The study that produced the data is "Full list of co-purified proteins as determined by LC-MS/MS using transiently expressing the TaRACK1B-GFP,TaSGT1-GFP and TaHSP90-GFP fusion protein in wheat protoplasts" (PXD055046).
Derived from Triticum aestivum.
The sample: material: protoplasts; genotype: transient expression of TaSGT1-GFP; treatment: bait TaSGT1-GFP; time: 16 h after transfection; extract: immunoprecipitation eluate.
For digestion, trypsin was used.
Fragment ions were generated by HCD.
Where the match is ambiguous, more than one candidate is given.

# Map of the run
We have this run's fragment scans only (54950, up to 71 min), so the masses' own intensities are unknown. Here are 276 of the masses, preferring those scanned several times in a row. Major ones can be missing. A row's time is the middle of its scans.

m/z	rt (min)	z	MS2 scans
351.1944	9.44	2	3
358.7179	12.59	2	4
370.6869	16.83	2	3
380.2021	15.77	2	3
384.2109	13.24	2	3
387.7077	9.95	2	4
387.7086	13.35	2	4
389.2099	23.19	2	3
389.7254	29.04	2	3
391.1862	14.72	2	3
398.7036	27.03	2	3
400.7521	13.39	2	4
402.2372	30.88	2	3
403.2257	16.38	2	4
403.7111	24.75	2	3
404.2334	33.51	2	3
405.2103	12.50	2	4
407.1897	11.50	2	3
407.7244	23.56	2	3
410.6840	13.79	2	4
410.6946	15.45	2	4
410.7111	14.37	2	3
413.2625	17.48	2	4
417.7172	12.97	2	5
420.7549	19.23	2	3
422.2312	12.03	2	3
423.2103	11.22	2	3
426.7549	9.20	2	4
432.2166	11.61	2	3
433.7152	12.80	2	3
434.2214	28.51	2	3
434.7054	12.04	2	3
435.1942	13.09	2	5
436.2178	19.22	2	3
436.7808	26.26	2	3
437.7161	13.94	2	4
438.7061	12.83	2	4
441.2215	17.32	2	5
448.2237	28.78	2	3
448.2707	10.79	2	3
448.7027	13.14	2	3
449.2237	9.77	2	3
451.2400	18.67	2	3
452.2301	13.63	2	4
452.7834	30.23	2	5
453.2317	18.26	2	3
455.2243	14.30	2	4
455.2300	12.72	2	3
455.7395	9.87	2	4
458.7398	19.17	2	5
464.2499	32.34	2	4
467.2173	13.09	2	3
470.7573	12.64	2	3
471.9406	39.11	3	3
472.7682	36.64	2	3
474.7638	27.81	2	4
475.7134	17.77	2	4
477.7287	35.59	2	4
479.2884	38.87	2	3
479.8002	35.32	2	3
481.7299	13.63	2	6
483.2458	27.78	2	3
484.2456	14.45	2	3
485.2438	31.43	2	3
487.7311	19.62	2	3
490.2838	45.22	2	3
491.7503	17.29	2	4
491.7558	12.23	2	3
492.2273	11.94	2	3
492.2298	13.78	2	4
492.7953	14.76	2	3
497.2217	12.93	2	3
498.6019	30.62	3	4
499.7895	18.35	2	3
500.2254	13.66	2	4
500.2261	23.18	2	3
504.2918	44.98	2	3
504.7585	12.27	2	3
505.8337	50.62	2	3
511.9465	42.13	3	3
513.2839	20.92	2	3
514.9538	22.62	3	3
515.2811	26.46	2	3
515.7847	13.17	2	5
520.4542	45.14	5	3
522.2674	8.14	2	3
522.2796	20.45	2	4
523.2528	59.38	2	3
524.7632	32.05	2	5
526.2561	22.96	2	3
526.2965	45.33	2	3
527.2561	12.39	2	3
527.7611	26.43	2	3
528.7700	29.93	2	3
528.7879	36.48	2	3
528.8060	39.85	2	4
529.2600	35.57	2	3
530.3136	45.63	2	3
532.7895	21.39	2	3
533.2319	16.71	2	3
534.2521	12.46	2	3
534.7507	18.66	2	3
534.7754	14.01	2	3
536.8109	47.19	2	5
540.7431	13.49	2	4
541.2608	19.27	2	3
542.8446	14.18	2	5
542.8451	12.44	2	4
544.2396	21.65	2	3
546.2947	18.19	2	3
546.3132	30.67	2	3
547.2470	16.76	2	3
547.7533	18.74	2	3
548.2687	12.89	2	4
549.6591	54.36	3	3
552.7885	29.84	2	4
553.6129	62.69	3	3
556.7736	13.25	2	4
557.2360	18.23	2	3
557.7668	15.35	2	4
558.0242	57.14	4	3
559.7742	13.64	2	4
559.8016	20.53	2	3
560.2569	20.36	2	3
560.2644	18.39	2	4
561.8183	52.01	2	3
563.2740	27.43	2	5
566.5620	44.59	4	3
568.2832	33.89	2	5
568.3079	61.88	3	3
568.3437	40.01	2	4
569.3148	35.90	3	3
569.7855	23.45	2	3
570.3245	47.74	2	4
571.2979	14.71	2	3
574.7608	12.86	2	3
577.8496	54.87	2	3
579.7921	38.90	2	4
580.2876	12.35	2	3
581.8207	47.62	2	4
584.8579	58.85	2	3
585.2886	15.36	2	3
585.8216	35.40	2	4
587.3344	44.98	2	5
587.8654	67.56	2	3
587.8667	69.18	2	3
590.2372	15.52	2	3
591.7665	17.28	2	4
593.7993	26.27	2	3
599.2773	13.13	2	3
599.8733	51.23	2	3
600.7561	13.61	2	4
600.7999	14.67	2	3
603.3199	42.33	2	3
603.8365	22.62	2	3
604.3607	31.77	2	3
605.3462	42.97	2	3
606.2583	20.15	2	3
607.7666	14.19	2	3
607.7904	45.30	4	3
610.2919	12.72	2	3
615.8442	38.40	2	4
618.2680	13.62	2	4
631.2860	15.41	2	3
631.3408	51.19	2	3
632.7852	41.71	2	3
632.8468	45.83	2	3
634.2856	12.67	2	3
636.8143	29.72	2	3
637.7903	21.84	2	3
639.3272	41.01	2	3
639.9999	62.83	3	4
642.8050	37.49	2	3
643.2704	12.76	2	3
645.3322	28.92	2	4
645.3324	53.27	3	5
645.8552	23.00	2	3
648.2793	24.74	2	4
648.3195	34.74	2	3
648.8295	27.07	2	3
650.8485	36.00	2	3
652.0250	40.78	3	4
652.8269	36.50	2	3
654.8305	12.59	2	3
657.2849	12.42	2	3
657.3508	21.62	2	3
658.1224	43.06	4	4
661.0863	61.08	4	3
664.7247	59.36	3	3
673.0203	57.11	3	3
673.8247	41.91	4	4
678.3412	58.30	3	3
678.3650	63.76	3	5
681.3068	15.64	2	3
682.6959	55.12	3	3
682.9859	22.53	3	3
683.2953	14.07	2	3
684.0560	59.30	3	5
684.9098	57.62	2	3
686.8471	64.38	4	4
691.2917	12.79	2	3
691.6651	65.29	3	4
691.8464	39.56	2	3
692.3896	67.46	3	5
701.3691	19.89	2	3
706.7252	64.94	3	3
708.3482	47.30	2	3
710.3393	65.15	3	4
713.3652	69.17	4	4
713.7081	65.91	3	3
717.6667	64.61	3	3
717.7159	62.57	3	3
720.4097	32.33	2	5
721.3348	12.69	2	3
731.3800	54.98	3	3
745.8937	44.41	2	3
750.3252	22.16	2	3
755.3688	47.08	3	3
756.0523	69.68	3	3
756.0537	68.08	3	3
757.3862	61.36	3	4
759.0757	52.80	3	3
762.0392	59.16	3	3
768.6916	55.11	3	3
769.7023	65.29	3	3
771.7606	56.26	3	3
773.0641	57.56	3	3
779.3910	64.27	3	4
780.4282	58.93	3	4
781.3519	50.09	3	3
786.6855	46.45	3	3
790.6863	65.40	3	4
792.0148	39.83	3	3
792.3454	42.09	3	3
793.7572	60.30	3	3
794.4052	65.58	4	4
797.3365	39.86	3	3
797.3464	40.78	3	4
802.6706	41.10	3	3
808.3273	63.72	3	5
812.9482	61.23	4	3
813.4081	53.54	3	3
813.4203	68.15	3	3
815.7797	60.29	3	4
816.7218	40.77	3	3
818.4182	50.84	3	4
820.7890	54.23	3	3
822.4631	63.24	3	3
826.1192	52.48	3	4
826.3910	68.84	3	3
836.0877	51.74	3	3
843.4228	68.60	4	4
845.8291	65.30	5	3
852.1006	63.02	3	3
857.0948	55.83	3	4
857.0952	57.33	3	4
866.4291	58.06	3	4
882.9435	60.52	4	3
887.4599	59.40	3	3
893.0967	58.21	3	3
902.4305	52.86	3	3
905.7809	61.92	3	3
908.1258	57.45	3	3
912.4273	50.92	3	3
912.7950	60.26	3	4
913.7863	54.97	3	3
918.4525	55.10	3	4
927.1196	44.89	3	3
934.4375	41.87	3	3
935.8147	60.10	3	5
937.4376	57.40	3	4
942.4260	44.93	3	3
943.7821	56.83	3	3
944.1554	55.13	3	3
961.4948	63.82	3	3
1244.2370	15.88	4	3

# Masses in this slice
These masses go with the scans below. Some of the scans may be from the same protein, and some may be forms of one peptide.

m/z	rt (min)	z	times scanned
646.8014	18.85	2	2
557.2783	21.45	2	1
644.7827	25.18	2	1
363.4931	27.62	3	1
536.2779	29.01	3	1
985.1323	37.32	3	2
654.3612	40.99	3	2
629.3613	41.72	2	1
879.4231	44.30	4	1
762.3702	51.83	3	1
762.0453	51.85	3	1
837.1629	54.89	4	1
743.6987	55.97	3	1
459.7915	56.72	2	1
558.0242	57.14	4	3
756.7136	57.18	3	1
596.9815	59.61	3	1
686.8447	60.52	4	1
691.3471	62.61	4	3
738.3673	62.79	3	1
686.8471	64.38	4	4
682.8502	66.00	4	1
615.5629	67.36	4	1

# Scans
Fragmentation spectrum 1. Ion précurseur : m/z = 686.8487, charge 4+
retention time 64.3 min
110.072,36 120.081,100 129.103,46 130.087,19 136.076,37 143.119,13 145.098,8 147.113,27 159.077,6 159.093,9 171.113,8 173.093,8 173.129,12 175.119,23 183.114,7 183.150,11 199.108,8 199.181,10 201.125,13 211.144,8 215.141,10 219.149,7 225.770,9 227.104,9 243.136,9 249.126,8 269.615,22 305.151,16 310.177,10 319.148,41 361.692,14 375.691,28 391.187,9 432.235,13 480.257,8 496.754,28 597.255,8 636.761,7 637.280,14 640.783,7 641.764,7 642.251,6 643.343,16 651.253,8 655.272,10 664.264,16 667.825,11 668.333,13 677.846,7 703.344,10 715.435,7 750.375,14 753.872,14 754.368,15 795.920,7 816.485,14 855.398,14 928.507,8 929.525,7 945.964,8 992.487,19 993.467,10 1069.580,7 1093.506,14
ID: RD(-18.01)HM(+15.99)VLLEFVTAAGITHGMDELYK
Assignment confidence: strong, 85%
Labelled peaks: Imm-F 120.08 | y1-H2O 129.10 | b5²⁺ 319.15 | Imm-Y 136.08 | Imm-H 110.07 | b8²⁺ 496.75 | b6²⁺ 375.69 | y1 147.11 | b4²⁺ 269.62 | y1-NH3 130.09 | b8 992.49 | y14²⁺ M+1 754.37 | y14²⁺ 753.87 | b5 637.28 | y7 855.40 | y9 1093.51 | b6 750.38 | b7²⁺ 432.24 | internal VT 201.13 | internal GI-CO 143.12 | internal VT-CO 173.13 | y12²⁺ 667.83 | internal IT 215.14 | y13²⁺ 703.34 | y2 310.18 | internal LE 243.14 | b3 391.19 | internal GI 171.11 | internal TA-CO 145.10 | internal TA 173.09 | b8-CH4SO 928.51 | internal VT-H2O 183.11

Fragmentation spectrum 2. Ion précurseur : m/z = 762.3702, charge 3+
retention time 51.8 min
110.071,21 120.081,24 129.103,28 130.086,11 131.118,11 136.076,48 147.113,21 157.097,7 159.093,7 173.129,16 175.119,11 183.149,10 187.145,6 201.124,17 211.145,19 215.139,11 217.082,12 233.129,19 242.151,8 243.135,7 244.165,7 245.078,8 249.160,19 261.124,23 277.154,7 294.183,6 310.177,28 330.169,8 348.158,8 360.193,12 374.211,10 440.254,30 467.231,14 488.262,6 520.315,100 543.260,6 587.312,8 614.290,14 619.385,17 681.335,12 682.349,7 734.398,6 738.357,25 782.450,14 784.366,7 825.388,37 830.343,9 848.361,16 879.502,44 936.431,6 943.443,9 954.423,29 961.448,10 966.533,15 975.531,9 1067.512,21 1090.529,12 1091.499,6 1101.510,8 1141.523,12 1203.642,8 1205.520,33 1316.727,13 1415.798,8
ID: YIEHAM(+15.99)SIEDLSPYVPLYK via the M+1 peak
Assignment confidence: strong, 90%
Labelled peaks: y4 520.32 | Imm-Y 136.08 | y7 879.50 | b10 1205.52 | y7²⁺ 440.25 | y1-H2O 129.10 | y2 310.18 | internal PY 261.12 | y1 147.11 | Imm-H 110.07 | internal PY-CO 233.13 | a2 249.16 | internal PL 211.15 | internal SI 201.12 | y5 619.39 | b7 848.36 | internal SI-CO 173.13 | y8 966.53 | b5 614.29 | y6 782.45 | b10-CH4SO 1141.52 | internal ED-CO 217.08 | internal PYV 360.19 | y1-NH3 130.09 | internal IE-CO 215.14 | internal PL-CO 183.15 | internal PLY 374.21 | b8 961.45 | b8-H2O 943.44 | internal M(+15.99)SI 348.16 | internal ED 245.08 | internal SIE 330.17 | internal IE 243.14 | b7-CH4SO 784.37 | b2 277.15 | b4 543.26

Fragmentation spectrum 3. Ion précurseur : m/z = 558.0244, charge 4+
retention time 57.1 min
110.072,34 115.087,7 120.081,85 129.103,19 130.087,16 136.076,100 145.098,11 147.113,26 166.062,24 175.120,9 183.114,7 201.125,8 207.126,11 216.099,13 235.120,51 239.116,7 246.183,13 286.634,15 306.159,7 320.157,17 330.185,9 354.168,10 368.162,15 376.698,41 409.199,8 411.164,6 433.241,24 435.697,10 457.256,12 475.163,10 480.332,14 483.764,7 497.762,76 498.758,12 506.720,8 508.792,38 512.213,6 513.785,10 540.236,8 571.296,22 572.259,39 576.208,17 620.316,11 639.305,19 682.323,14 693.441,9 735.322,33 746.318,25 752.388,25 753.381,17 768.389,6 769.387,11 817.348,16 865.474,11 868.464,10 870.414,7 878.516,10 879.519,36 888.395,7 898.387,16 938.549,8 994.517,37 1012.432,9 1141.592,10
ID: RDHMVLLEFVTAAGITHGM(+15.99)D
Assignment confidence: strong, 95%
Labelled peaks: Imm-F 120.08 | b8²⁺ 497.76 | b6²⁺ 376.70 | b8 994.52 | Imm-H 110.07 | y7 746.32 | b6 752.39 | b7²⁺ 433.24 | b9²⁺ 571.30 | b5 639.31 | y5 576.21 | b5²⁺ 320.16 | y8 817.35 | b7 865.47 | y9-H2O²⁺ 435.70 | b9 1141.59 | y4 475.16 | internal VT 201.13 | b4 540.24 | b3 409.20 | internal VT-H2O 183.11 | internal TH 239.12 | y9 888.40 | y5-CH4SO 512.21 | y4-CH4SO 411.16

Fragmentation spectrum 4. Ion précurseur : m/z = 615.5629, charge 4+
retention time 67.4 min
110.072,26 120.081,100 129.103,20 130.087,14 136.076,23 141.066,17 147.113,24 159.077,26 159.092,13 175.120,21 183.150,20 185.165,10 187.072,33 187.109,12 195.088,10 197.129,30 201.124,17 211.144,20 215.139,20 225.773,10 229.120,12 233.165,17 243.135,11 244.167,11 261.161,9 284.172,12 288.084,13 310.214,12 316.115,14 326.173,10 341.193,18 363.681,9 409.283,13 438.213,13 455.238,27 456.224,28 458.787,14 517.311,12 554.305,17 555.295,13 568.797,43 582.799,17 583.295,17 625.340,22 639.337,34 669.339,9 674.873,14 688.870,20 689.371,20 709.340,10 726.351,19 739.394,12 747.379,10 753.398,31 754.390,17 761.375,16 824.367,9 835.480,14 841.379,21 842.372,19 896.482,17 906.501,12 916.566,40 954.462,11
ID: GEELFTGVVPILVELDGDVNGHK + a sodium ion in place of a proton (+21.982 Da) (site open)
Assignment confidence: weak, 40%
Labelled peaks: Imm-F 120.08 | y12-H2O²⁺ 639.34 | b2 187.07 | y14²⁺ 753.40 | y4 455.24 | Imm-H 110.07 | a2 159.08 | y1 147.11 | y8 841.38 | y1-H2O 129.10 | y7 726.35 | y3 341.19 | y5 554.31 | y1-NH3 130.09 | y4-NH3 438.21 | internal VVPI 409.28 | internal DGD 288.08 | internal VPI 310.21 | y2 284.17 | b9 954.46 | y7²⁺ 363.68 | y6 669.34

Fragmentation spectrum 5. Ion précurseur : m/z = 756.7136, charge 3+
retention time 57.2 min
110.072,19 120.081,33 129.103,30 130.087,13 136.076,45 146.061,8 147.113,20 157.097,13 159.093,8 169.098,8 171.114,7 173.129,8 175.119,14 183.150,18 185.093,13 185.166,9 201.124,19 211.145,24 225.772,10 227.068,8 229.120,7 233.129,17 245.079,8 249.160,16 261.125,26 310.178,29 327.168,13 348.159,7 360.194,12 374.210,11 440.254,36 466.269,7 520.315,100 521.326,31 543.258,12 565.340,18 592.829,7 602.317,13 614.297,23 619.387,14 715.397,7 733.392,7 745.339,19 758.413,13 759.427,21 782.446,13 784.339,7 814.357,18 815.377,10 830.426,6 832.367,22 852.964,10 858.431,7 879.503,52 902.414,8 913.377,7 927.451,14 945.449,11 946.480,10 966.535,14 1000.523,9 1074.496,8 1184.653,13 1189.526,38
ID: YIEHAMSIEDLSPYVPLYK
Assignment confidence: very strong, 99%
Labelled peaks: y4 520.32 | y7 879.50 | Imm-Y 136.08 | b10 1189.53 | y7²⁺ 440.25 | y1-H2O 129.10 | y2 310.18 | internal PY 261.13 | internal PL 211.15 | b5 614.30 | b7 832.37 | y1 147.11 | internal SI 201.12 | b6 745.34 | Imm-H 110.07 | internal PL-CO 183.15 | b7-H2O 814.36 | internal PY-CO 233.13 | a2 249.16 | y5 619.39 | y8 966.54 | b8-H2O 927.45 | y1-NH3 130.09 | internal SP-CO 157.10 | internal SP 185.09 | y6 782.45 | internal PYV 360.19 | b4 543.26 | internal PLY 374.21 | b8 945.45 | b9 1074.50 | internal SI-CO 173.13 | internal ED-H2O 227.07 | internal ED 245.08 | internal PYVPLY 733.39 | internal DL 229.12 | internal SPY 348.16

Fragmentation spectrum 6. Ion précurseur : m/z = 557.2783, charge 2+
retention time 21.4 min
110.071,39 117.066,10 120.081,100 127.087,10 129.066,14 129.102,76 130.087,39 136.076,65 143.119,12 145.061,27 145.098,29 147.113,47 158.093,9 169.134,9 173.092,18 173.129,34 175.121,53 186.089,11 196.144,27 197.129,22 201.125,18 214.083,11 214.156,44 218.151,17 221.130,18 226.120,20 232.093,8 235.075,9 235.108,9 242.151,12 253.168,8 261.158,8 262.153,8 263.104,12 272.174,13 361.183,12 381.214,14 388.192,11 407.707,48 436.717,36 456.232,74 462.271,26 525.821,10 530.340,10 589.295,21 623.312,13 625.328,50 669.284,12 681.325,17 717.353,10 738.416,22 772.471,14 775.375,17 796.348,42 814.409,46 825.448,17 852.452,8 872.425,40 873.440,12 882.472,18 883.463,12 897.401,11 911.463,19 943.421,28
ID: SGSGSLYTVSR
Assignment confidence: very strong, 99%
Labelled peaks: Imm-Y 136.08 | y1 175.12 | y5 625.33 | b2 145.06 | y4 462.27 | y6 738.42 | y8 882.47 | y7 825.45 | b3-H2O 214.08 | a2 117.07 | y1-NH3 158.09 | y2 262.15 | b3 232.09
Probable co-eluting peptide: ATFDNADYAK/2 at m/z 558.25, with y1 147.11 | b2 173.09 | y2 218.15 | y3 381.21 | y6 681.33 | y7 796.35 | y8 943.42

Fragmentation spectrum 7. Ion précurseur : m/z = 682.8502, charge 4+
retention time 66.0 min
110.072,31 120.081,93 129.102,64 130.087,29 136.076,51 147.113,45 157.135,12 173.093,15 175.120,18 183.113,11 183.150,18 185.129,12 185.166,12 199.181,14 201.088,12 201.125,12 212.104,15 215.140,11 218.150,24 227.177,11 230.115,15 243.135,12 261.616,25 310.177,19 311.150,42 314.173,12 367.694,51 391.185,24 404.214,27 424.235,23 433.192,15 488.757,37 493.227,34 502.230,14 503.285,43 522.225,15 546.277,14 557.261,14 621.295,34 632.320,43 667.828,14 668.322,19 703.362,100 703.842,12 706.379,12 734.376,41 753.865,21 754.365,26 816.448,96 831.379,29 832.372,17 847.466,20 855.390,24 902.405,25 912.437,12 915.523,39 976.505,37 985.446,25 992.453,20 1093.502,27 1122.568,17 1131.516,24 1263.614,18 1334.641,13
Relative to scan 1, the neutral mass is about 15.99 Da lighter. Recurring here: that scan's b3, y1, y2, y7, y9, y12²⁺ and y14²⁺. Moved by the same mass, divided by the ion's charge: that scan's b4²⁺ to 261.62, b5 to 621.30, b5²⁺ to 311.15, b6 to 734.38, b6²⁺ to 367.69.
ID: RD(-18.01)HMVLLEFVTAAGITHGMDELYK
Assignment confidence: strong, 85%
Labelled peaks: y19³⁺ 703.36 | Imm-F 120.08 | y1-H2O 129.10 | Imm-Y 136.08 | b6²⁺ 367.69 | y1 147.11 | internal LLEF 503.29 | b5²⁺ 311.15 | b6 734.38 | b8²⁺ 488.76 | b8 976.51 | b5 621.30 | Imm-H 110.07 | y1-NH3 130.09 | y9 1093.50 | y14²⁺ M+1 754.37 | b4²⁺ 261.62 | b3 391.19 | y7 855.39 | b7²⁺ 424.24 | y14²⁺ 753.87 | b7 847.47 | y8 992.45 | y2 310.18 | y11 1263.61 | b4 522.23 | internal TA 173.09 | y12²⁺ 667.83 | internal LL-CO 199.18 | y12 1334.64 | internal VT 201.13 | internal LE 243.14 | a6 706.38 | internal IT 215.14 | internal VT-H2O 183.11 | internal LL 227.18

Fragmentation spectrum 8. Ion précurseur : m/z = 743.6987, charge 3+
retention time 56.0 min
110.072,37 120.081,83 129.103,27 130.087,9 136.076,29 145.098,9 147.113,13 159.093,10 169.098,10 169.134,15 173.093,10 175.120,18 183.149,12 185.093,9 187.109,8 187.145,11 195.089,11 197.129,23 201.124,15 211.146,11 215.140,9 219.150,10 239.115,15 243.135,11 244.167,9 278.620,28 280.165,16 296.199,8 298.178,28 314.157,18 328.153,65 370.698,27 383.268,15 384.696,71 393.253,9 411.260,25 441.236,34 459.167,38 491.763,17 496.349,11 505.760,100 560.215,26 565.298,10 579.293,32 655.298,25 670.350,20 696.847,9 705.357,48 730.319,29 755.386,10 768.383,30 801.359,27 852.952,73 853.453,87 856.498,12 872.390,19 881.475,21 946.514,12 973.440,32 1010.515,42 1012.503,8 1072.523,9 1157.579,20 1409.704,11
ID: RDHM(+15.99)VLLEFVTAAGITHGMD
Assignment confidence: very strong, 98%
Labelled peaks: b8²⁺ 505.76 | Imm-F 120.08 | b6²⁺ 384.70 | b5²⁺ 328.15 | b8 1010.52 | y4 459.17 | Imm-H 110.07 | b7²⁺ 441.24 | y10 973.44 | b9²⁺ 579.29 | b6 768.38 | y7 730.32 | b4²⁺ 278.62 | y8 801.36 | y5 560.22 | b5 655.30 | internal IT-H2O 197.13 | b7 881.48 | b9 1157.58 | b11-H2O²⁺ 670.35 | y9 872.39 | internal VT 201.12 | internal TH 239.12 | b8-CH4SO 946.51 | internal HG 195.09 | internal IT-CO 187.15 | internal LE 243.14 | internal TA 173.09 | y11 1072.52 | internal TA-CO 145.10 | internal IT 215.14

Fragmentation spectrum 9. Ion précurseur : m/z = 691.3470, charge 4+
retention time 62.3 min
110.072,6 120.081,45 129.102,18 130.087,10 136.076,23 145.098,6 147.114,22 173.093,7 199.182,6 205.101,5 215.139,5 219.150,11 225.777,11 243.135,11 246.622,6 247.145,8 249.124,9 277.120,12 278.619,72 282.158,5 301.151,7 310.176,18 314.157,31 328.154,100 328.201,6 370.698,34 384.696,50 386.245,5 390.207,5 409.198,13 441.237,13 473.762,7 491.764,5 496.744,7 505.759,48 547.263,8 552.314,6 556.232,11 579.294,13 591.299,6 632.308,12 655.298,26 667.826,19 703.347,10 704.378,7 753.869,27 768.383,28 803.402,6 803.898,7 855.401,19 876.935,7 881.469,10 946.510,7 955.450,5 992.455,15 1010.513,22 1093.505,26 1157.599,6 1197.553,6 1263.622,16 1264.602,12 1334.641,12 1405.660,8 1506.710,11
Relative to scan 1, the neutral mass is about 17.99 Da heavier. Recurring here: that scan's y1, y2, y7, y9, y12²⁺, y13²⁺ and y14²⁺. Shifted by that mass, divided by the ion's charge: that scan's b4²⁺ to 278.62, b5²⁺ to 328.15, b6 to 768.38, b6²⁺ to 384.70, b7²⁺ to 441.24.
ID: RDHM(+15.99)VLLEFVTAAGITHGMDELYK
Assignment confidence: very strong, 99%
Labelled peaks: b5²⁺ 328.15 | b4²⁺ 278.62 | b6²⁺ 384.70 | b8²⁺ 505.76 | Imm-F 120.08 | b6 768.38 | y14²⁺ 753.87 | y9 1093.51 | b5 655.30 | Imm-Y 136.08 | b8 1010.51 | y1 147.11 | y12²⁺ 667.83 | y7 855.40 | y2 310.18 | y1-H2O 129.10 | y11 1263.62 | y8 992.46 | b3 409.20 | b7²⁺ 441.24 | b9²⁺ 579.29 | internal EF 277.12 | y12 1334.64 | y11²⁺ 632.31 | internal FV-CO 219.15 | b4 556.23 | internal LE 243.14 | y13²⁺ 703.35 | b7 881.47 | y1-NH3 130.09 | internal EF-CO 249.12 | internal FV 247.15 | internal TA 173.09 | y15²⁺ M+1 803.90 | internal TAAG 301.15 | y16²⁺ 876.94 | b8-CH4SO 946.51 | Imm-H 110.07 | y15²⁺ 803.40 | b5-CH4SO 591.30 | internal TA-CO 145.10 | b3²⁺ 205.10 | internal IT 215.14

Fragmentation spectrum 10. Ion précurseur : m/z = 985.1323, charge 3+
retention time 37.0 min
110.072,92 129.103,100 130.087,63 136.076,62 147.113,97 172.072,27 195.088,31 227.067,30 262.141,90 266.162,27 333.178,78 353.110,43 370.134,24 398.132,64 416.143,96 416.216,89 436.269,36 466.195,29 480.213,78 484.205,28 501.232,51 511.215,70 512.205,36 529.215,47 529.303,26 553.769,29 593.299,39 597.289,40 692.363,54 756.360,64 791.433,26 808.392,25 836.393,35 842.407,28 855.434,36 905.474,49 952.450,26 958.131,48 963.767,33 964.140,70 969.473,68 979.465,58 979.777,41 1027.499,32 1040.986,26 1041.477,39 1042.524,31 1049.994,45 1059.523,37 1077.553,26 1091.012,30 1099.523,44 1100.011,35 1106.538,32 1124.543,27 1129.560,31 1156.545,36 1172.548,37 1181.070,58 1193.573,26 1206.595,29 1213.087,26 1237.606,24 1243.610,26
ID: EDGNILGHKLEYNYNSHNVYIM(+15.99)ADK
Assignment confidence: very strong, 99%
Labelled peaks: y1-H2O 129.10 | y1 147.11 | b4 416.14 | Imm-H 110.07 | y2 262.14 | y4-CH4SO 416.22 | y4 480.21 | y3 333.18 | b5-H2O 511.22 | y8 969.47 | y6 756.36 | b4-H2O 398.13 | y1-NH3 130.09 | Imm-Y 136.08 | prec-NH3³⁺ 979.47 | b20²⁺ 1181.07 | y6-CH4SO 692.36 | y8-CH4SO 905.47 | b18²⁺ 1049.99 | b19²⁺ 1099.52 | y10²⁺ 597.29 | y5 593.30 | b18-NH3²⁺ 1041.48 | b20-NH3²⁺ 1172.55 | internal LGHK 436.27 | b5-NH3 512.21 | y19²⁺ 1156.55 | y7 855.43 | b8 836.39 | y9 1106.54 | internal GH 195.09 | y10-CH4SO 1129.56 | b2-H2O 227.07 | b19-NH3²⁺ 1091.01 | y9²⁺ 553.77 | y19-CH4SO²⁺ 1124.54 | internal HK 266.16 | internal GN 172.07 | y8-NH3 952.45 | y20²⁺ 1213.09 | b18-H2O²⁺ 1040.99 | y7-CH4SO 791.43 | y10 1193.57 | y5-CH4SO 529.30 | y11-CH4SO 1243.61 | a8 808.39 | b21²⁺ 1237.61

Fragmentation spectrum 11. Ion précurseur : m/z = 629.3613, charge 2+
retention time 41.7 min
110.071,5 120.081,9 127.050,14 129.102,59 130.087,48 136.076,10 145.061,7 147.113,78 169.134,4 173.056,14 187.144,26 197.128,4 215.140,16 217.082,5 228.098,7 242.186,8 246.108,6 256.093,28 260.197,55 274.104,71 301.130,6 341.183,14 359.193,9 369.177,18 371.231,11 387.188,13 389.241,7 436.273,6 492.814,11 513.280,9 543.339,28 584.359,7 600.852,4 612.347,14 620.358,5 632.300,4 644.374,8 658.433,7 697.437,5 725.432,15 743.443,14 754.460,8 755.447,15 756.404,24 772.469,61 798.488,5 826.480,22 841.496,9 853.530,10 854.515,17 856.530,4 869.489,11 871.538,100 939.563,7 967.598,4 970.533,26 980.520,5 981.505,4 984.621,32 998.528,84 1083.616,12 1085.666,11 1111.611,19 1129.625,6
ID: GDTLVNRIELK
Assignment confidence: very strong, 99%
Labelled peaks: y7 871.54 | b9 998.53 | y1 147.11 | b3 274.10 | y6 772.47 | y1-H2O 129.10 | y2 260.20 | y1-NH3 130.09 | y8 984.62 | b3-H2O 256.09 | y9²⁺ 543.34 | internal TL-CO 187.14 | a9 970.53 | b7 756.40 | b10 1111.61 | b4-H2O 369.18 | y7-NH3 854.52 | internal TL 215.14 | y6-NH3 755.45 | b2 173.06 | b4 387.19 | a10 1083.62 | y8²⁺ 492.81 | b8 869.49 | y3-H2O 371.23 | y9 1085.67 | y7-H2O 853.53 | a4 359.19 | internal NRIE 513.28 | a8 841.50 | y2-H2O 242.19 | y6-H2O 754.46 | a2 145.06 | y3 389.24 | a3 246.11 | y7²⁺ 436.27 | prec-H2O²⁺ 620.36 | b9-H2O 980.52 | internal DT 217.08 | b9-NH3 981.51 | internal TL-H2O 197.13 | y8-NH3 967.60 | y10²⁺ 600.85

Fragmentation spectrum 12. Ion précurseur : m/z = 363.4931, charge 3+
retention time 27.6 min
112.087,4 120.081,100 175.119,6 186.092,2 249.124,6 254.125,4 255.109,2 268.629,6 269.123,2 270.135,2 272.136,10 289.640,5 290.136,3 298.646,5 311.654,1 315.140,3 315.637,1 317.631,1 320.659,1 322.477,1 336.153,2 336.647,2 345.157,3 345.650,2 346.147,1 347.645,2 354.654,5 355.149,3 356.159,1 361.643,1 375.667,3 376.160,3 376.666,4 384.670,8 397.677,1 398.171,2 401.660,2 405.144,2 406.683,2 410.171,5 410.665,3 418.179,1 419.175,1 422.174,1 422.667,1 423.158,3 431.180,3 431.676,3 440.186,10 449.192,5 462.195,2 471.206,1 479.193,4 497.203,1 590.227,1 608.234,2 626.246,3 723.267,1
ID: unassigned

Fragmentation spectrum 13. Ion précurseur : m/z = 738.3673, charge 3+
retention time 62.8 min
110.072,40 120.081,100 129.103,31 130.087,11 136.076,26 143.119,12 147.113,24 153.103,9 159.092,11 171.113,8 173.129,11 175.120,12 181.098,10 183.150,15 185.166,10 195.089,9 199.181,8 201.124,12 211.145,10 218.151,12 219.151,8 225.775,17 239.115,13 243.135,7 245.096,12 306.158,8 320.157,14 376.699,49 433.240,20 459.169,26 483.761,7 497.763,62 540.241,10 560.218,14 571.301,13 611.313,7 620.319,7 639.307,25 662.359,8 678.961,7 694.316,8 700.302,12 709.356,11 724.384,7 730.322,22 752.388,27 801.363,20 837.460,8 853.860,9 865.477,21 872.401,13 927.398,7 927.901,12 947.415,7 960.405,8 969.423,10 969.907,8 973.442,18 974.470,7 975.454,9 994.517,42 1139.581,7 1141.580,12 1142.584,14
Compared with scan 3, this peptide measures about 15.99 Da lighter. Shared peaks include that scan's b6, b6²⁺, b7, b7²⁺, b8, b8²⁺, b9 and b9²⁺. Moved by the same mass: that scan's y4 to 459.17, y5 to 560.22, y7 to 730.32, y8 to 801.36, y9 to 872.40.
ID: RDHMVLLEFVTAAGITHGMD
Assignment confidence: very strong, 99%
Labelled peaks: Imm-F 120.08 | b8²⁺ 497.76 | b6²⁺ 376.70 | b8 994.52 | Imm-H 110.07 | b6 752.39 | y4 459.17 | b5 639.31 | y7 730.32 | b7 865.48 | y8 801.36 | b7²⁺ 433.24 | y10 973.44 | b9 M+1 1142.58 | b5²⁺ 320.16 | y5 560.22 | y9 872.40 | b9²⁺ 571.30 | internal TH 239.12 | b9 1141.58 | internal VT 201.12 | internal GI-CO 143.12 | internal VT-CO 173.13 | b4 540.24 | internal HG 195.09 | b11-H2O²⁺ 662.36 | internal GI 171.11 | internal LE 243.14 | a5 611.31

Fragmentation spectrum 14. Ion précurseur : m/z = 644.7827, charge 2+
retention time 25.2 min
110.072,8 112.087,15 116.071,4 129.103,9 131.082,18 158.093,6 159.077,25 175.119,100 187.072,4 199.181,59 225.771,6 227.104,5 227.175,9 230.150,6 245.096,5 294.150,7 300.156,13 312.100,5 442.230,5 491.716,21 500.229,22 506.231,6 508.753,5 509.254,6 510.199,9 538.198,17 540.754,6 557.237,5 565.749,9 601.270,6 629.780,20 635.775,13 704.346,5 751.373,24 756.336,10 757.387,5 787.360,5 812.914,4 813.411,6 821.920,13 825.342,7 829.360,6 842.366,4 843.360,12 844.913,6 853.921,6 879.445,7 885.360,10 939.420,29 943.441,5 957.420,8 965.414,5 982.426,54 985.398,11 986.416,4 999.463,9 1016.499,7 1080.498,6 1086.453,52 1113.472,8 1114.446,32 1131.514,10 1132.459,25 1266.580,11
ID: SAMPEGYVQER plus a sodium ion in place of a proton (+21.982 Da), site not determined
Assignment confidence: strong, 90%
Labelled peaks: y1 175.12 | y8-NH3 982.43 | a10 1086.45 | b10 1114.45 | b2 159.08 | y6 751.37 | y8²⁺ 500.23 | y8-NH3²⁺ 491.72 | a2 131.08 | b5 538.20 | Imm-R-NH3 112.09 | prec-H2O²⁺ 635.78 | b9 985.40 | y7-NH3 885.36 | y9²⁺ 565.75 | a5 510.20 | y8 999.46 | y9-NH3 1113.47 | y1-NH3 158.09 | y10²⁺ 601.27 | y9-NH3²⁺ 557.24

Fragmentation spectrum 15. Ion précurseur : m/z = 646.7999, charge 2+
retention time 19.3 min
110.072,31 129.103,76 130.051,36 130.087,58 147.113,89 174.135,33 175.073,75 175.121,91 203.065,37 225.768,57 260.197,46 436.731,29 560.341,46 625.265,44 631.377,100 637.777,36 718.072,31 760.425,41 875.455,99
ID: DSSQDEAGTAAIK
Assignment confidence: very strong, 99%
Labelled peaks: y7 631.38 | y9 875.46 | y1 147.11 | y1-H2O 129.10 | a2 175.07 | y1-NH3 130.09 | y6 560.34 | y2 260.20 | y8 760.43 | b2 203.07

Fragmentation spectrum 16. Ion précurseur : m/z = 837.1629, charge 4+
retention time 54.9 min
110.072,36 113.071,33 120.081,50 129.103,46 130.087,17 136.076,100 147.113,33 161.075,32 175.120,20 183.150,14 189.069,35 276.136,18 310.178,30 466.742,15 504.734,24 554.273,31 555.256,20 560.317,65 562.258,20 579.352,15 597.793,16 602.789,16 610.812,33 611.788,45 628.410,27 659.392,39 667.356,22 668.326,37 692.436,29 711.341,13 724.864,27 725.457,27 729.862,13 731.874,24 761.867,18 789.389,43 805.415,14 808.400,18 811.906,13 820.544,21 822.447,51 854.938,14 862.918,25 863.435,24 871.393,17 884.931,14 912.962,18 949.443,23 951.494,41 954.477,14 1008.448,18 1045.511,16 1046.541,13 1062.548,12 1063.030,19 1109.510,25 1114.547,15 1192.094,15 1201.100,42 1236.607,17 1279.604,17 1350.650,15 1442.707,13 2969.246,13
ID: DPNEKRDHMVLLEFVTAAGITHGM(+15.99)DELYK
Assignment confidence: very strong, 99%
Labelled peaks: Imm-Y 136.08 | Imm-F 120.08 | y1-H2O 129.10 | b10²⁺ 611.79 | b13²⁺ 789.39 | b11²⁺ 668.33 | Imm-H 110.07 | y1 147.11 | y2 310.18 | b12²⁺ 724.86 | y9 1109.51 | b14²⁺ 862.92 | y8²⁺ 504.73 | y17²⁺ 949.44 | y9²⁺ 555.26 | b9²⁺ 562.26 | y8 1008.45 | y14²⁺ 761.87 | y7 871.39 | y11 1279.60 | y1-NH3 130.09 | b10-H2O²⁺ 602.79 | y12 1350.65 | y16²⁺ 884.93 | b16-NH3²⁺ 954.48 | y13²⁺ 711.34 | b19²⁺ 1062.55

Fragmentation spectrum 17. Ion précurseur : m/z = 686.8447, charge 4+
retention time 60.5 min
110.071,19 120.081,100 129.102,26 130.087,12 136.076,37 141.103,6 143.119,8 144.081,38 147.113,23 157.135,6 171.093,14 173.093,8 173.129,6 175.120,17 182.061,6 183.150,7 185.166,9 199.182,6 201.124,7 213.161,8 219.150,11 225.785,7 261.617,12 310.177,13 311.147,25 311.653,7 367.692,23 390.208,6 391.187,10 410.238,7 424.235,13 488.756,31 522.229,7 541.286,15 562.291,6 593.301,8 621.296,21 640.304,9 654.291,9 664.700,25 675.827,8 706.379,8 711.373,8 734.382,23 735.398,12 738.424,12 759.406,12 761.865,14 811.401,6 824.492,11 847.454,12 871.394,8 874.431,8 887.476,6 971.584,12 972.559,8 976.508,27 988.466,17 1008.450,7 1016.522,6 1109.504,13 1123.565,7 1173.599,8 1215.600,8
Same precursor as scan 1, but 4 min earlier. A modification may sit on another residue here, which would move the fragments between the two sites. Recurring here: that scan's b3, y1 and y2.
ID: RD(-18.01)HMVLLEFVTAAGITHGM(+15.99)DELYK
Assignment confidence: strong, 85%
Labelled peaks: Imm-F 120.08 | Imm-Y 136.08 | b8²⁺ 488.76 | b8 976.51 | y1-H2O 129.10 | b5²⁺ 311.15 | b6 734.38 | b6²⁺ 367.69 | y1 147.11 | b5 621.30 | Imm-H 110.07 | y14²⁺ 761.87 | y9 1109.50 | b7²⁺ 424.24 | y2 310.18 | b7 847.45 | b4²⁺ 261.62 | y1-NH3 130.09 | b3 391.19 | y11²⁺ 640.30 | internal VL-CO 185.17 | y11-CH4SO 1215.60 | a5 593.30 | internal TA 173.09 | y12²⁺ 675.83 | a6 706.38 | internal VL 213.16 | y7 871.39 | b4 522.23 | y8 1008.45 | internal VT 201.12 | b9 1123.57 | internal VT-CO 173.13 | b9²⁺ 562.29 | y15²⁺ 811.40

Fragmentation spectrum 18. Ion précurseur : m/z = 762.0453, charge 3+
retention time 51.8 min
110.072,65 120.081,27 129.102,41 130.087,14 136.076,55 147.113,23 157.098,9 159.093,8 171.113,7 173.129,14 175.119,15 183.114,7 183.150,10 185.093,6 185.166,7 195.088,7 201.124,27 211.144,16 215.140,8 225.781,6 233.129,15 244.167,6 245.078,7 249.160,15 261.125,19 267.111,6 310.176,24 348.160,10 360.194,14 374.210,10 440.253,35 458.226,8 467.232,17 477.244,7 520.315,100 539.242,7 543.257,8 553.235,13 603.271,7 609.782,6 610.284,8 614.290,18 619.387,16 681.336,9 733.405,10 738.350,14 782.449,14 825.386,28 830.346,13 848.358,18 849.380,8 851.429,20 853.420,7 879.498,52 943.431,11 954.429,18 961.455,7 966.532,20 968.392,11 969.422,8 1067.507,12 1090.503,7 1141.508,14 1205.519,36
Relative to scan 5, this peptide measures about 16.00 Da heavier. Shared peaks include scan 5's y1, y2, y4, y5, y6, y7, y7²⁺ and y8. Shifted by that mass: scan 5's b7 to 848.36, b8 to 961.46, b9 to 1090.50, b10 to 1205.52.
ID: YIEHAM(+15.99)SIEDLSPYVPLYK
Assignment confidence: very strong, 99%
Labelled peaks: y4 520.32 | Imm-H 110.07 | Imm-Y 136.08 | y7 879.50 | y1-H2O 129.10 | b10 1205.52 | y7²⁺ 440.25 | internal SI 201.12 | y2 310.18 | y1 147.11 | y8 966.53 | internal PY 261.13 | b7 848.36 | b5 614.29 | y5 619.39 | internal PL 211.14 | a2 249.16 | internal PY-CO 233.13 | y6 782.45 | internal SI-CO 173.13 | y1-NH3 130.09 | internal PYV 360.19 | b7-H2O 830.35 | b8-H2O 943.43 | internal M(+15.99)SI 348.16 | internal PLY 374.21 | internal PL-CO 183.15 | internal SP-CO 157.10 | b4 543.26 | internal SI-H2O 183.11 | b9 1090.50 | b10²⁺ 603.27 | b8 961.46 | internal ED 245.08 | internal EH 267.11 | internal SP 185.09

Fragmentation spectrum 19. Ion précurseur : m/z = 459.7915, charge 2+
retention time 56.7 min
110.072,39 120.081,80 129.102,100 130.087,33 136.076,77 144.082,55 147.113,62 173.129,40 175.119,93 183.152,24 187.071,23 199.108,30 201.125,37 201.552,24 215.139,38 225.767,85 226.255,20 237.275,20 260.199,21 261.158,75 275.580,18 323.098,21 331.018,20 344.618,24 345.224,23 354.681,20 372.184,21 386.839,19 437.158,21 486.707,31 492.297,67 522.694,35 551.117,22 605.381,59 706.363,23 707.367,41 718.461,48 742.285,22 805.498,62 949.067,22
ID: LSLLFGLR
Assignment confidence: strong, 95%
Labelled peaks: y1 175.12 | Imm-F 120.08 | y4 492.30 | y7 805.50 | y5 605.38 | y6 718.46 | a2 173.13 | b2 201.13 | y3 345.22

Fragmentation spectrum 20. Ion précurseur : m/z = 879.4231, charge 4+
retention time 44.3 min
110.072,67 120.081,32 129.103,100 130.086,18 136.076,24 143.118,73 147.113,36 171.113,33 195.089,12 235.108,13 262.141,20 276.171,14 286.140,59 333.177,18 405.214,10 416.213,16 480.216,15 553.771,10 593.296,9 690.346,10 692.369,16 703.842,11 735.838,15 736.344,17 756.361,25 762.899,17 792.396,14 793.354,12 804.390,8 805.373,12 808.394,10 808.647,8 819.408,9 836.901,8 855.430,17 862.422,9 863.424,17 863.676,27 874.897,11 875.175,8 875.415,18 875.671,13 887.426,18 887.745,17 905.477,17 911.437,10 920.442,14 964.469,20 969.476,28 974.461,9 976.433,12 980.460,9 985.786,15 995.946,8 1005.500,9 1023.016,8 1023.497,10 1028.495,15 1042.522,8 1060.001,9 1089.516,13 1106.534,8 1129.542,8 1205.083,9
Against scan 10, this peptide measures about 561.29 Da heavier. The peaks in common include scan 10's y3, y4, y5, y6, y7, y8, y9 and y9²⁺.
ID: GIDFKEDGNILGHKLEYN(+0.98)YNSHNVYIM(+15.99)ADK
Assignment confidence: strong, 90%
Next best: GIDFKEDGNILGHKLEYNYN(+0.98)SHNVYIM(+15.99)ADK [very weak, 5%]
Localization is not certain.
Labelled peaks, taking the likeliest candidate: y1-H2O 129.10 | a2 143.12 | Imm-H 110.07 | b3 286.14 | y1 147.11 | b2 171.11 | Imm-F 120.08 | y8 969.48 | prec-CH4SO⁴⁺ M+1 863.68 | y6 756.36 | Imm-Y 136.08 | y2 262.14 | b23³⁺ 887.43 | y3 333.18 | y1-NH3 130.09 | y8-CH4SO 905.48 | prec-CH4SO⁴⁺ 863.42 | y7 855.43 | b14²⁺ 762.90 | y12²⁺ M+1 736.34 | y4-CH4SO 416.21 | y4 480.22 | y12²⁺ 735.84 | internal FK 276.17 | b24³⁺ 920.44 | b10 1089.52 | b7 805.37 | internal GH 195.09 | b9 976.43 | y13²⁺ 793.35 | y12-CH4SO²⁺ 703.84 | y14²⁺ 874.90 | b6 690.35 | internal FKE 405.21 | y9²⁺ 553.77 | b21²⁺ 1205.08 | y17²⁺ 1060.00 | y5 593.30 | b18²⁺ 1023.02 | y16²⁺ 995.95 | y28⁴⁺ 836.90 | y9 1106.53 | prec-NH3⁴⁺ 875.18

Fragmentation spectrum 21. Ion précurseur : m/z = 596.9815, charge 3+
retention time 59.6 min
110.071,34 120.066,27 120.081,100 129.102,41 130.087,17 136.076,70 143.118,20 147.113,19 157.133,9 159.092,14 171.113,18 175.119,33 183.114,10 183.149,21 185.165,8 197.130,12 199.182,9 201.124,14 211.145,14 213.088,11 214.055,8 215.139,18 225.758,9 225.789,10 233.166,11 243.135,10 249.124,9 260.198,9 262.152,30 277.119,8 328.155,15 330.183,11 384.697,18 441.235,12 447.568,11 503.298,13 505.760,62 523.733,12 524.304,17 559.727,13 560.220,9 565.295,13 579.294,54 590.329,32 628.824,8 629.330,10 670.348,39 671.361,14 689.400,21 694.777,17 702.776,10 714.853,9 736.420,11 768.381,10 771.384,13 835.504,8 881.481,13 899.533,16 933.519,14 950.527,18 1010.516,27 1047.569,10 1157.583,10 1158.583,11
Against scan 8, the neutral mass is about 440.15 Da lighter. Shared peaks include that scan's b6, b6²⁺, b7, b7²⁺, b8, b8²⁺, b9 and b9²⁺. Shifted by that mass: that scan's y5 to 120.07 (y1 here).
ID: RDHM(+15.99)VLLEFVTAAGIT
Assignment confidence: moderate, 80%
Labelled peaks: Imm-F 120.08 | b8²⁺ 505.76 | b9²⁺ 579.29 | b11-H2O²⁺ 670.35 | Imm-H 110.07 | b8 1010.52 | y1 120.07 | y2-H2O 215.14 | b6²⁺ 384.70 | b5²⁺ 328.16 | b7 881.48 | b7²⁺ 441.24 | b9 M+1 1158.58 | b6 768.38 | b9 1157.58 | b10²⁺ M+1 629.33 | b10²⁺ 628.82

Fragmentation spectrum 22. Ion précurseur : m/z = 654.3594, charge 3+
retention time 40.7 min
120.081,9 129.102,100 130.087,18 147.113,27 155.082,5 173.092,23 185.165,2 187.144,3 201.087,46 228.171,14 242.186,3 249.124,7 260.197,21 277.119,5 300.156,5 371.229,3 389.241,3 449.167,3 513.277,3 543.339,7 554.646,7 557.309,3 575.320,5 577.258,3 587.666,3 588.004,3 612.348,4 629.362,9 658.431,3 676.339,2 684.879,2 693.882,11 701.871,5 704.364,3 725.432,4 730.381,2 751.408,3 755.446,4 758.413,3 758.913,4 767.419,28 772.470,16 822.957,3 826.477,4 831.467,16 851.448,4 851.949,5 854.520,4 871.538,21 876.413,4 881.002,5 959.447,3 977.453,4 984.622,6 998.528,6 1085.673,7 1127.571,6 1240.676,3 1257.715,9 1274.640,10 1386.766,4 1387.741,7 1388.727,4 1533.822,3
Against scan 11, the neutral mass is about 703.35 Da heavier. Recurring here: scan 11's y1, y2, y3, y6, y7, y8, y9 and y9²⁺. Shifted by that mass: that scan's b2 to 876.41 (b8 here), b3 to 977.45 (b9 here).
ID: AEVKFEGDTLVNRIELK
Assignment confidence: very strong, 99%
Labelled peaks: y1-H2O 129.10 | b2 201.09 | y13²⁺ 767.42 | y1 147.11 | a2 173.09 | y2 260.20 | y7 871.54 | y1-NH3 130.09 | y6 772.47 | y14²⁺ 831.47 | internal VK 228.17 | y12²⁺ 693.88 | Imm-F 120.08 | y11 1257.72 | y11²⁺ 629.36 | y9²⁺ 543.34 | internal FE-CO 249.12 | y14³⁺ 554.65 | y9 1085.67 | y8 984.62 | internal FE 277.12 | b5 575.32 | b15²⁺ M+1 851.95 | b3 300.16 | y15²⁺ 881.00 | b9 977.45 | y6-NH3 755.45 | y12 1386.77 | y7-NH3 854.52 | b8 876.41 | b15²⁺ 851.45 | y13-NH3²⁺ 758.91 | y13 1533.82 | y13-H2O²⁺ 758.41 | y15³⁺ M+1 588.00 | b9-H2O 959.45 | y3-H2O 371.23 | internal FEGD 449.17 | b6 704.36 | y5 658.43 | internal NRIE 513.28 | y2-H2O 242.19 | y14-NH3²⁺ 822.96 | b5-H2O 557.31 | y15³⁺ 587.67 | y3 389.24 | y12-H2O²⁺ 684.88 | b13²⁺ 730.38

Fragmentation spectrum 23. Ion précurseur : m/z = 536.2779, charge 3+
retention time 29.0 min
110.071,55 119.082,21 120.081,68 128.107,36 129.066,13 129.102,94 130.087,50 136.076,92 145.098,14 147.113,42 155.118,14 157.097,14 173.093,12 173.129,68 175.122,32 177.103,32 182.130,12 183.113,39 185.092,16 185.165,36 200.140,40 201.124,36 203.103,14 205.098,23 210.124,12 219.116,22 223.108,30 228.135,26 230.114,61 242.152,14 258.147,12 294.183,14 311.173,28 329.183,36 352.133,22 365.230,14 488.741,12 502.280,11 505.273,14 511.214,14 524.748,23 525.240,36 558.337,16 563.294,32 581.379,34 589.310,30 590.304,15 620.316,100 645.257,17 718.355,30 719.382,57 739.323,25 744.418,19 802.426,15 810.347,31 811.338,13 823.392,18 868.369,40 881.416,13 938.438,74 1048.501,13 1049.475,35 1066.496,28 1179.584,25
ID: VTQVIQGYESHAFK
Assignment confidence: very strong, 99%
Labelled peaks: y1-H2O 129.10 | Imm-Y 136.08 | y8 938.44 | a2 173.13 | Imm-F 120.08 | internal TQ 230.11 | Imm-H 110.07 | y1-NH3 130.09 | y1 147.11 | internal QV-CO 200.14 | y3²⁺ 183.11 | b3 329.18 | b2 201.12 | y9-NH3²⁺ 525.24 | y9-NH3 1049.48 | y5 589.31 | y6 718.36 | b3-H2O 311.17 | y9 1066.50 | internal QV 228.14 | y10 1179.58 | y9-H2O²⁺ 524.75 | y2 294.18 | internal IQ 242.15 | y7 881.42 | y9-H2O 1048.50 | y4 502.28

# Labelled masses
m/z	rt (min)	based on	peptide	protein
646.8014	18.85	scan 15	DSSQDEAGTAAIK	HP domain-containing protein (A0A3B6FXN1)
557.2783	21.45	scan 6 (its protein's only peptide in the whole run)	SGSGSLYTVSR	F-box associated domain-containing protein (A0A9R1GMB4) (rests on one peptide)
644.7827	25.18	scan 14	SAMPEGYVQER + a sodium ion in place of a proton (+21.982 Da) (site open)	GFP
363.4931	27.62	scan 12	no label	-
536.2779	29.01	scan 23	VTQVIQGYESHAFK	HP domain-containing protein (A0A3B6FXN1)
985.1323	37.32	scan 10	EDGNILGHKLEYNYNSHNVYIM(+15.99)ADK	GFP
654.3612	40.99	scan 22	AEVKFEGDTLVNRIELK	GFP
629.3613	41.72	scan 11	GDTLVNRIELK	GFP
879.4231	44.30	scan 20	GIDFKEDGNILGHKLEYN(+0.98)YNSHNVYIM(+15.99)ADK (site uncertain)	GFP
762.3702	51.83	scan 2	YIEHAM(+15.99)SIEDLSPYVPLYK via the M+1 peak	HP domain-containing protein (A0A3B6FXN1)
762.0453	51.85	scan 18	YIEHAM(+15.99)SIEDLSPYVPLYK	HP domain-containing protein (A0A3B6FXN1)
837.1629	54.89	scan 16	DPNEKRDHMVLLEFVTAAGITHGM(+15.99)DELYK	GFP
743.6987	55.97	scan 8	RDHM(+15.99)VLLEFVTAAGITHGMD	GFP
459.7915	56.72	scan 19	LSLLFGLR	HP domain-containing protein (A0A3B6FXN1)
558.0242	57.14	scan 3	RDHMVLLEFVTAAGITHGM(+15.99)D	GFP
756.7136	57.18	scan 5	YIEHAMSIEDLSPYVPLYK	HP domain-containing protein (A0A3B6FXN1)
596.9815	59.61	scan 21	RDHM(+15.99)VLLEFVTAAGIT (uncertain)	GFP, if the peptide is right
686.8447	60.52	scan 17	RD(-18.01)HMVLLEFVTAAGITHGM(+15.99)DELYK	GFP
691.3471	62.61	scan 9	RDHM(+15.99)VLLEFVTAAGITHGMDELYK	GFP
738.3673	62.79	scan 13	RDHMVLLEFVTAAGITHGMD	GFP
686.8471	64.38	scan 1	RD(-18.01)HM(+15.99)VLLEFVTAAGITHGMDELYK	GFP
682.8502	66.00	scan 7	RD(-18.01)HMVLLEFVTAAGITHGMDELYK	GFP
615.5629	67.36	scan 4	GEELFTGVVPILVELDGDVNGHK with a sodium ion in place of a proton (+21.982 Da); the site is not settled (only a guess)	GFP, if the peptide is right

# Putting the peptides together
- Scans 1, 3, 7, 8, 9, 10, 11, 13, 14, 16, 17, 20 and 22: 8 peptides of Green fluorescent protein (GFP, P42212, Aequorea victoria). These scans cover residues 86-96, 110-156 and 210-238 of its 238 residues. Scans 4 and 21 may belong here too.
- Scans 2, 5, 15, 18, 19 and 23: 4 peptides of HP domain-containing protein (LOC123072515, A0A3B6FXN1). These scans cover residues 71-83, 324-337, 688-706 and 738-745 of its 1023 residues.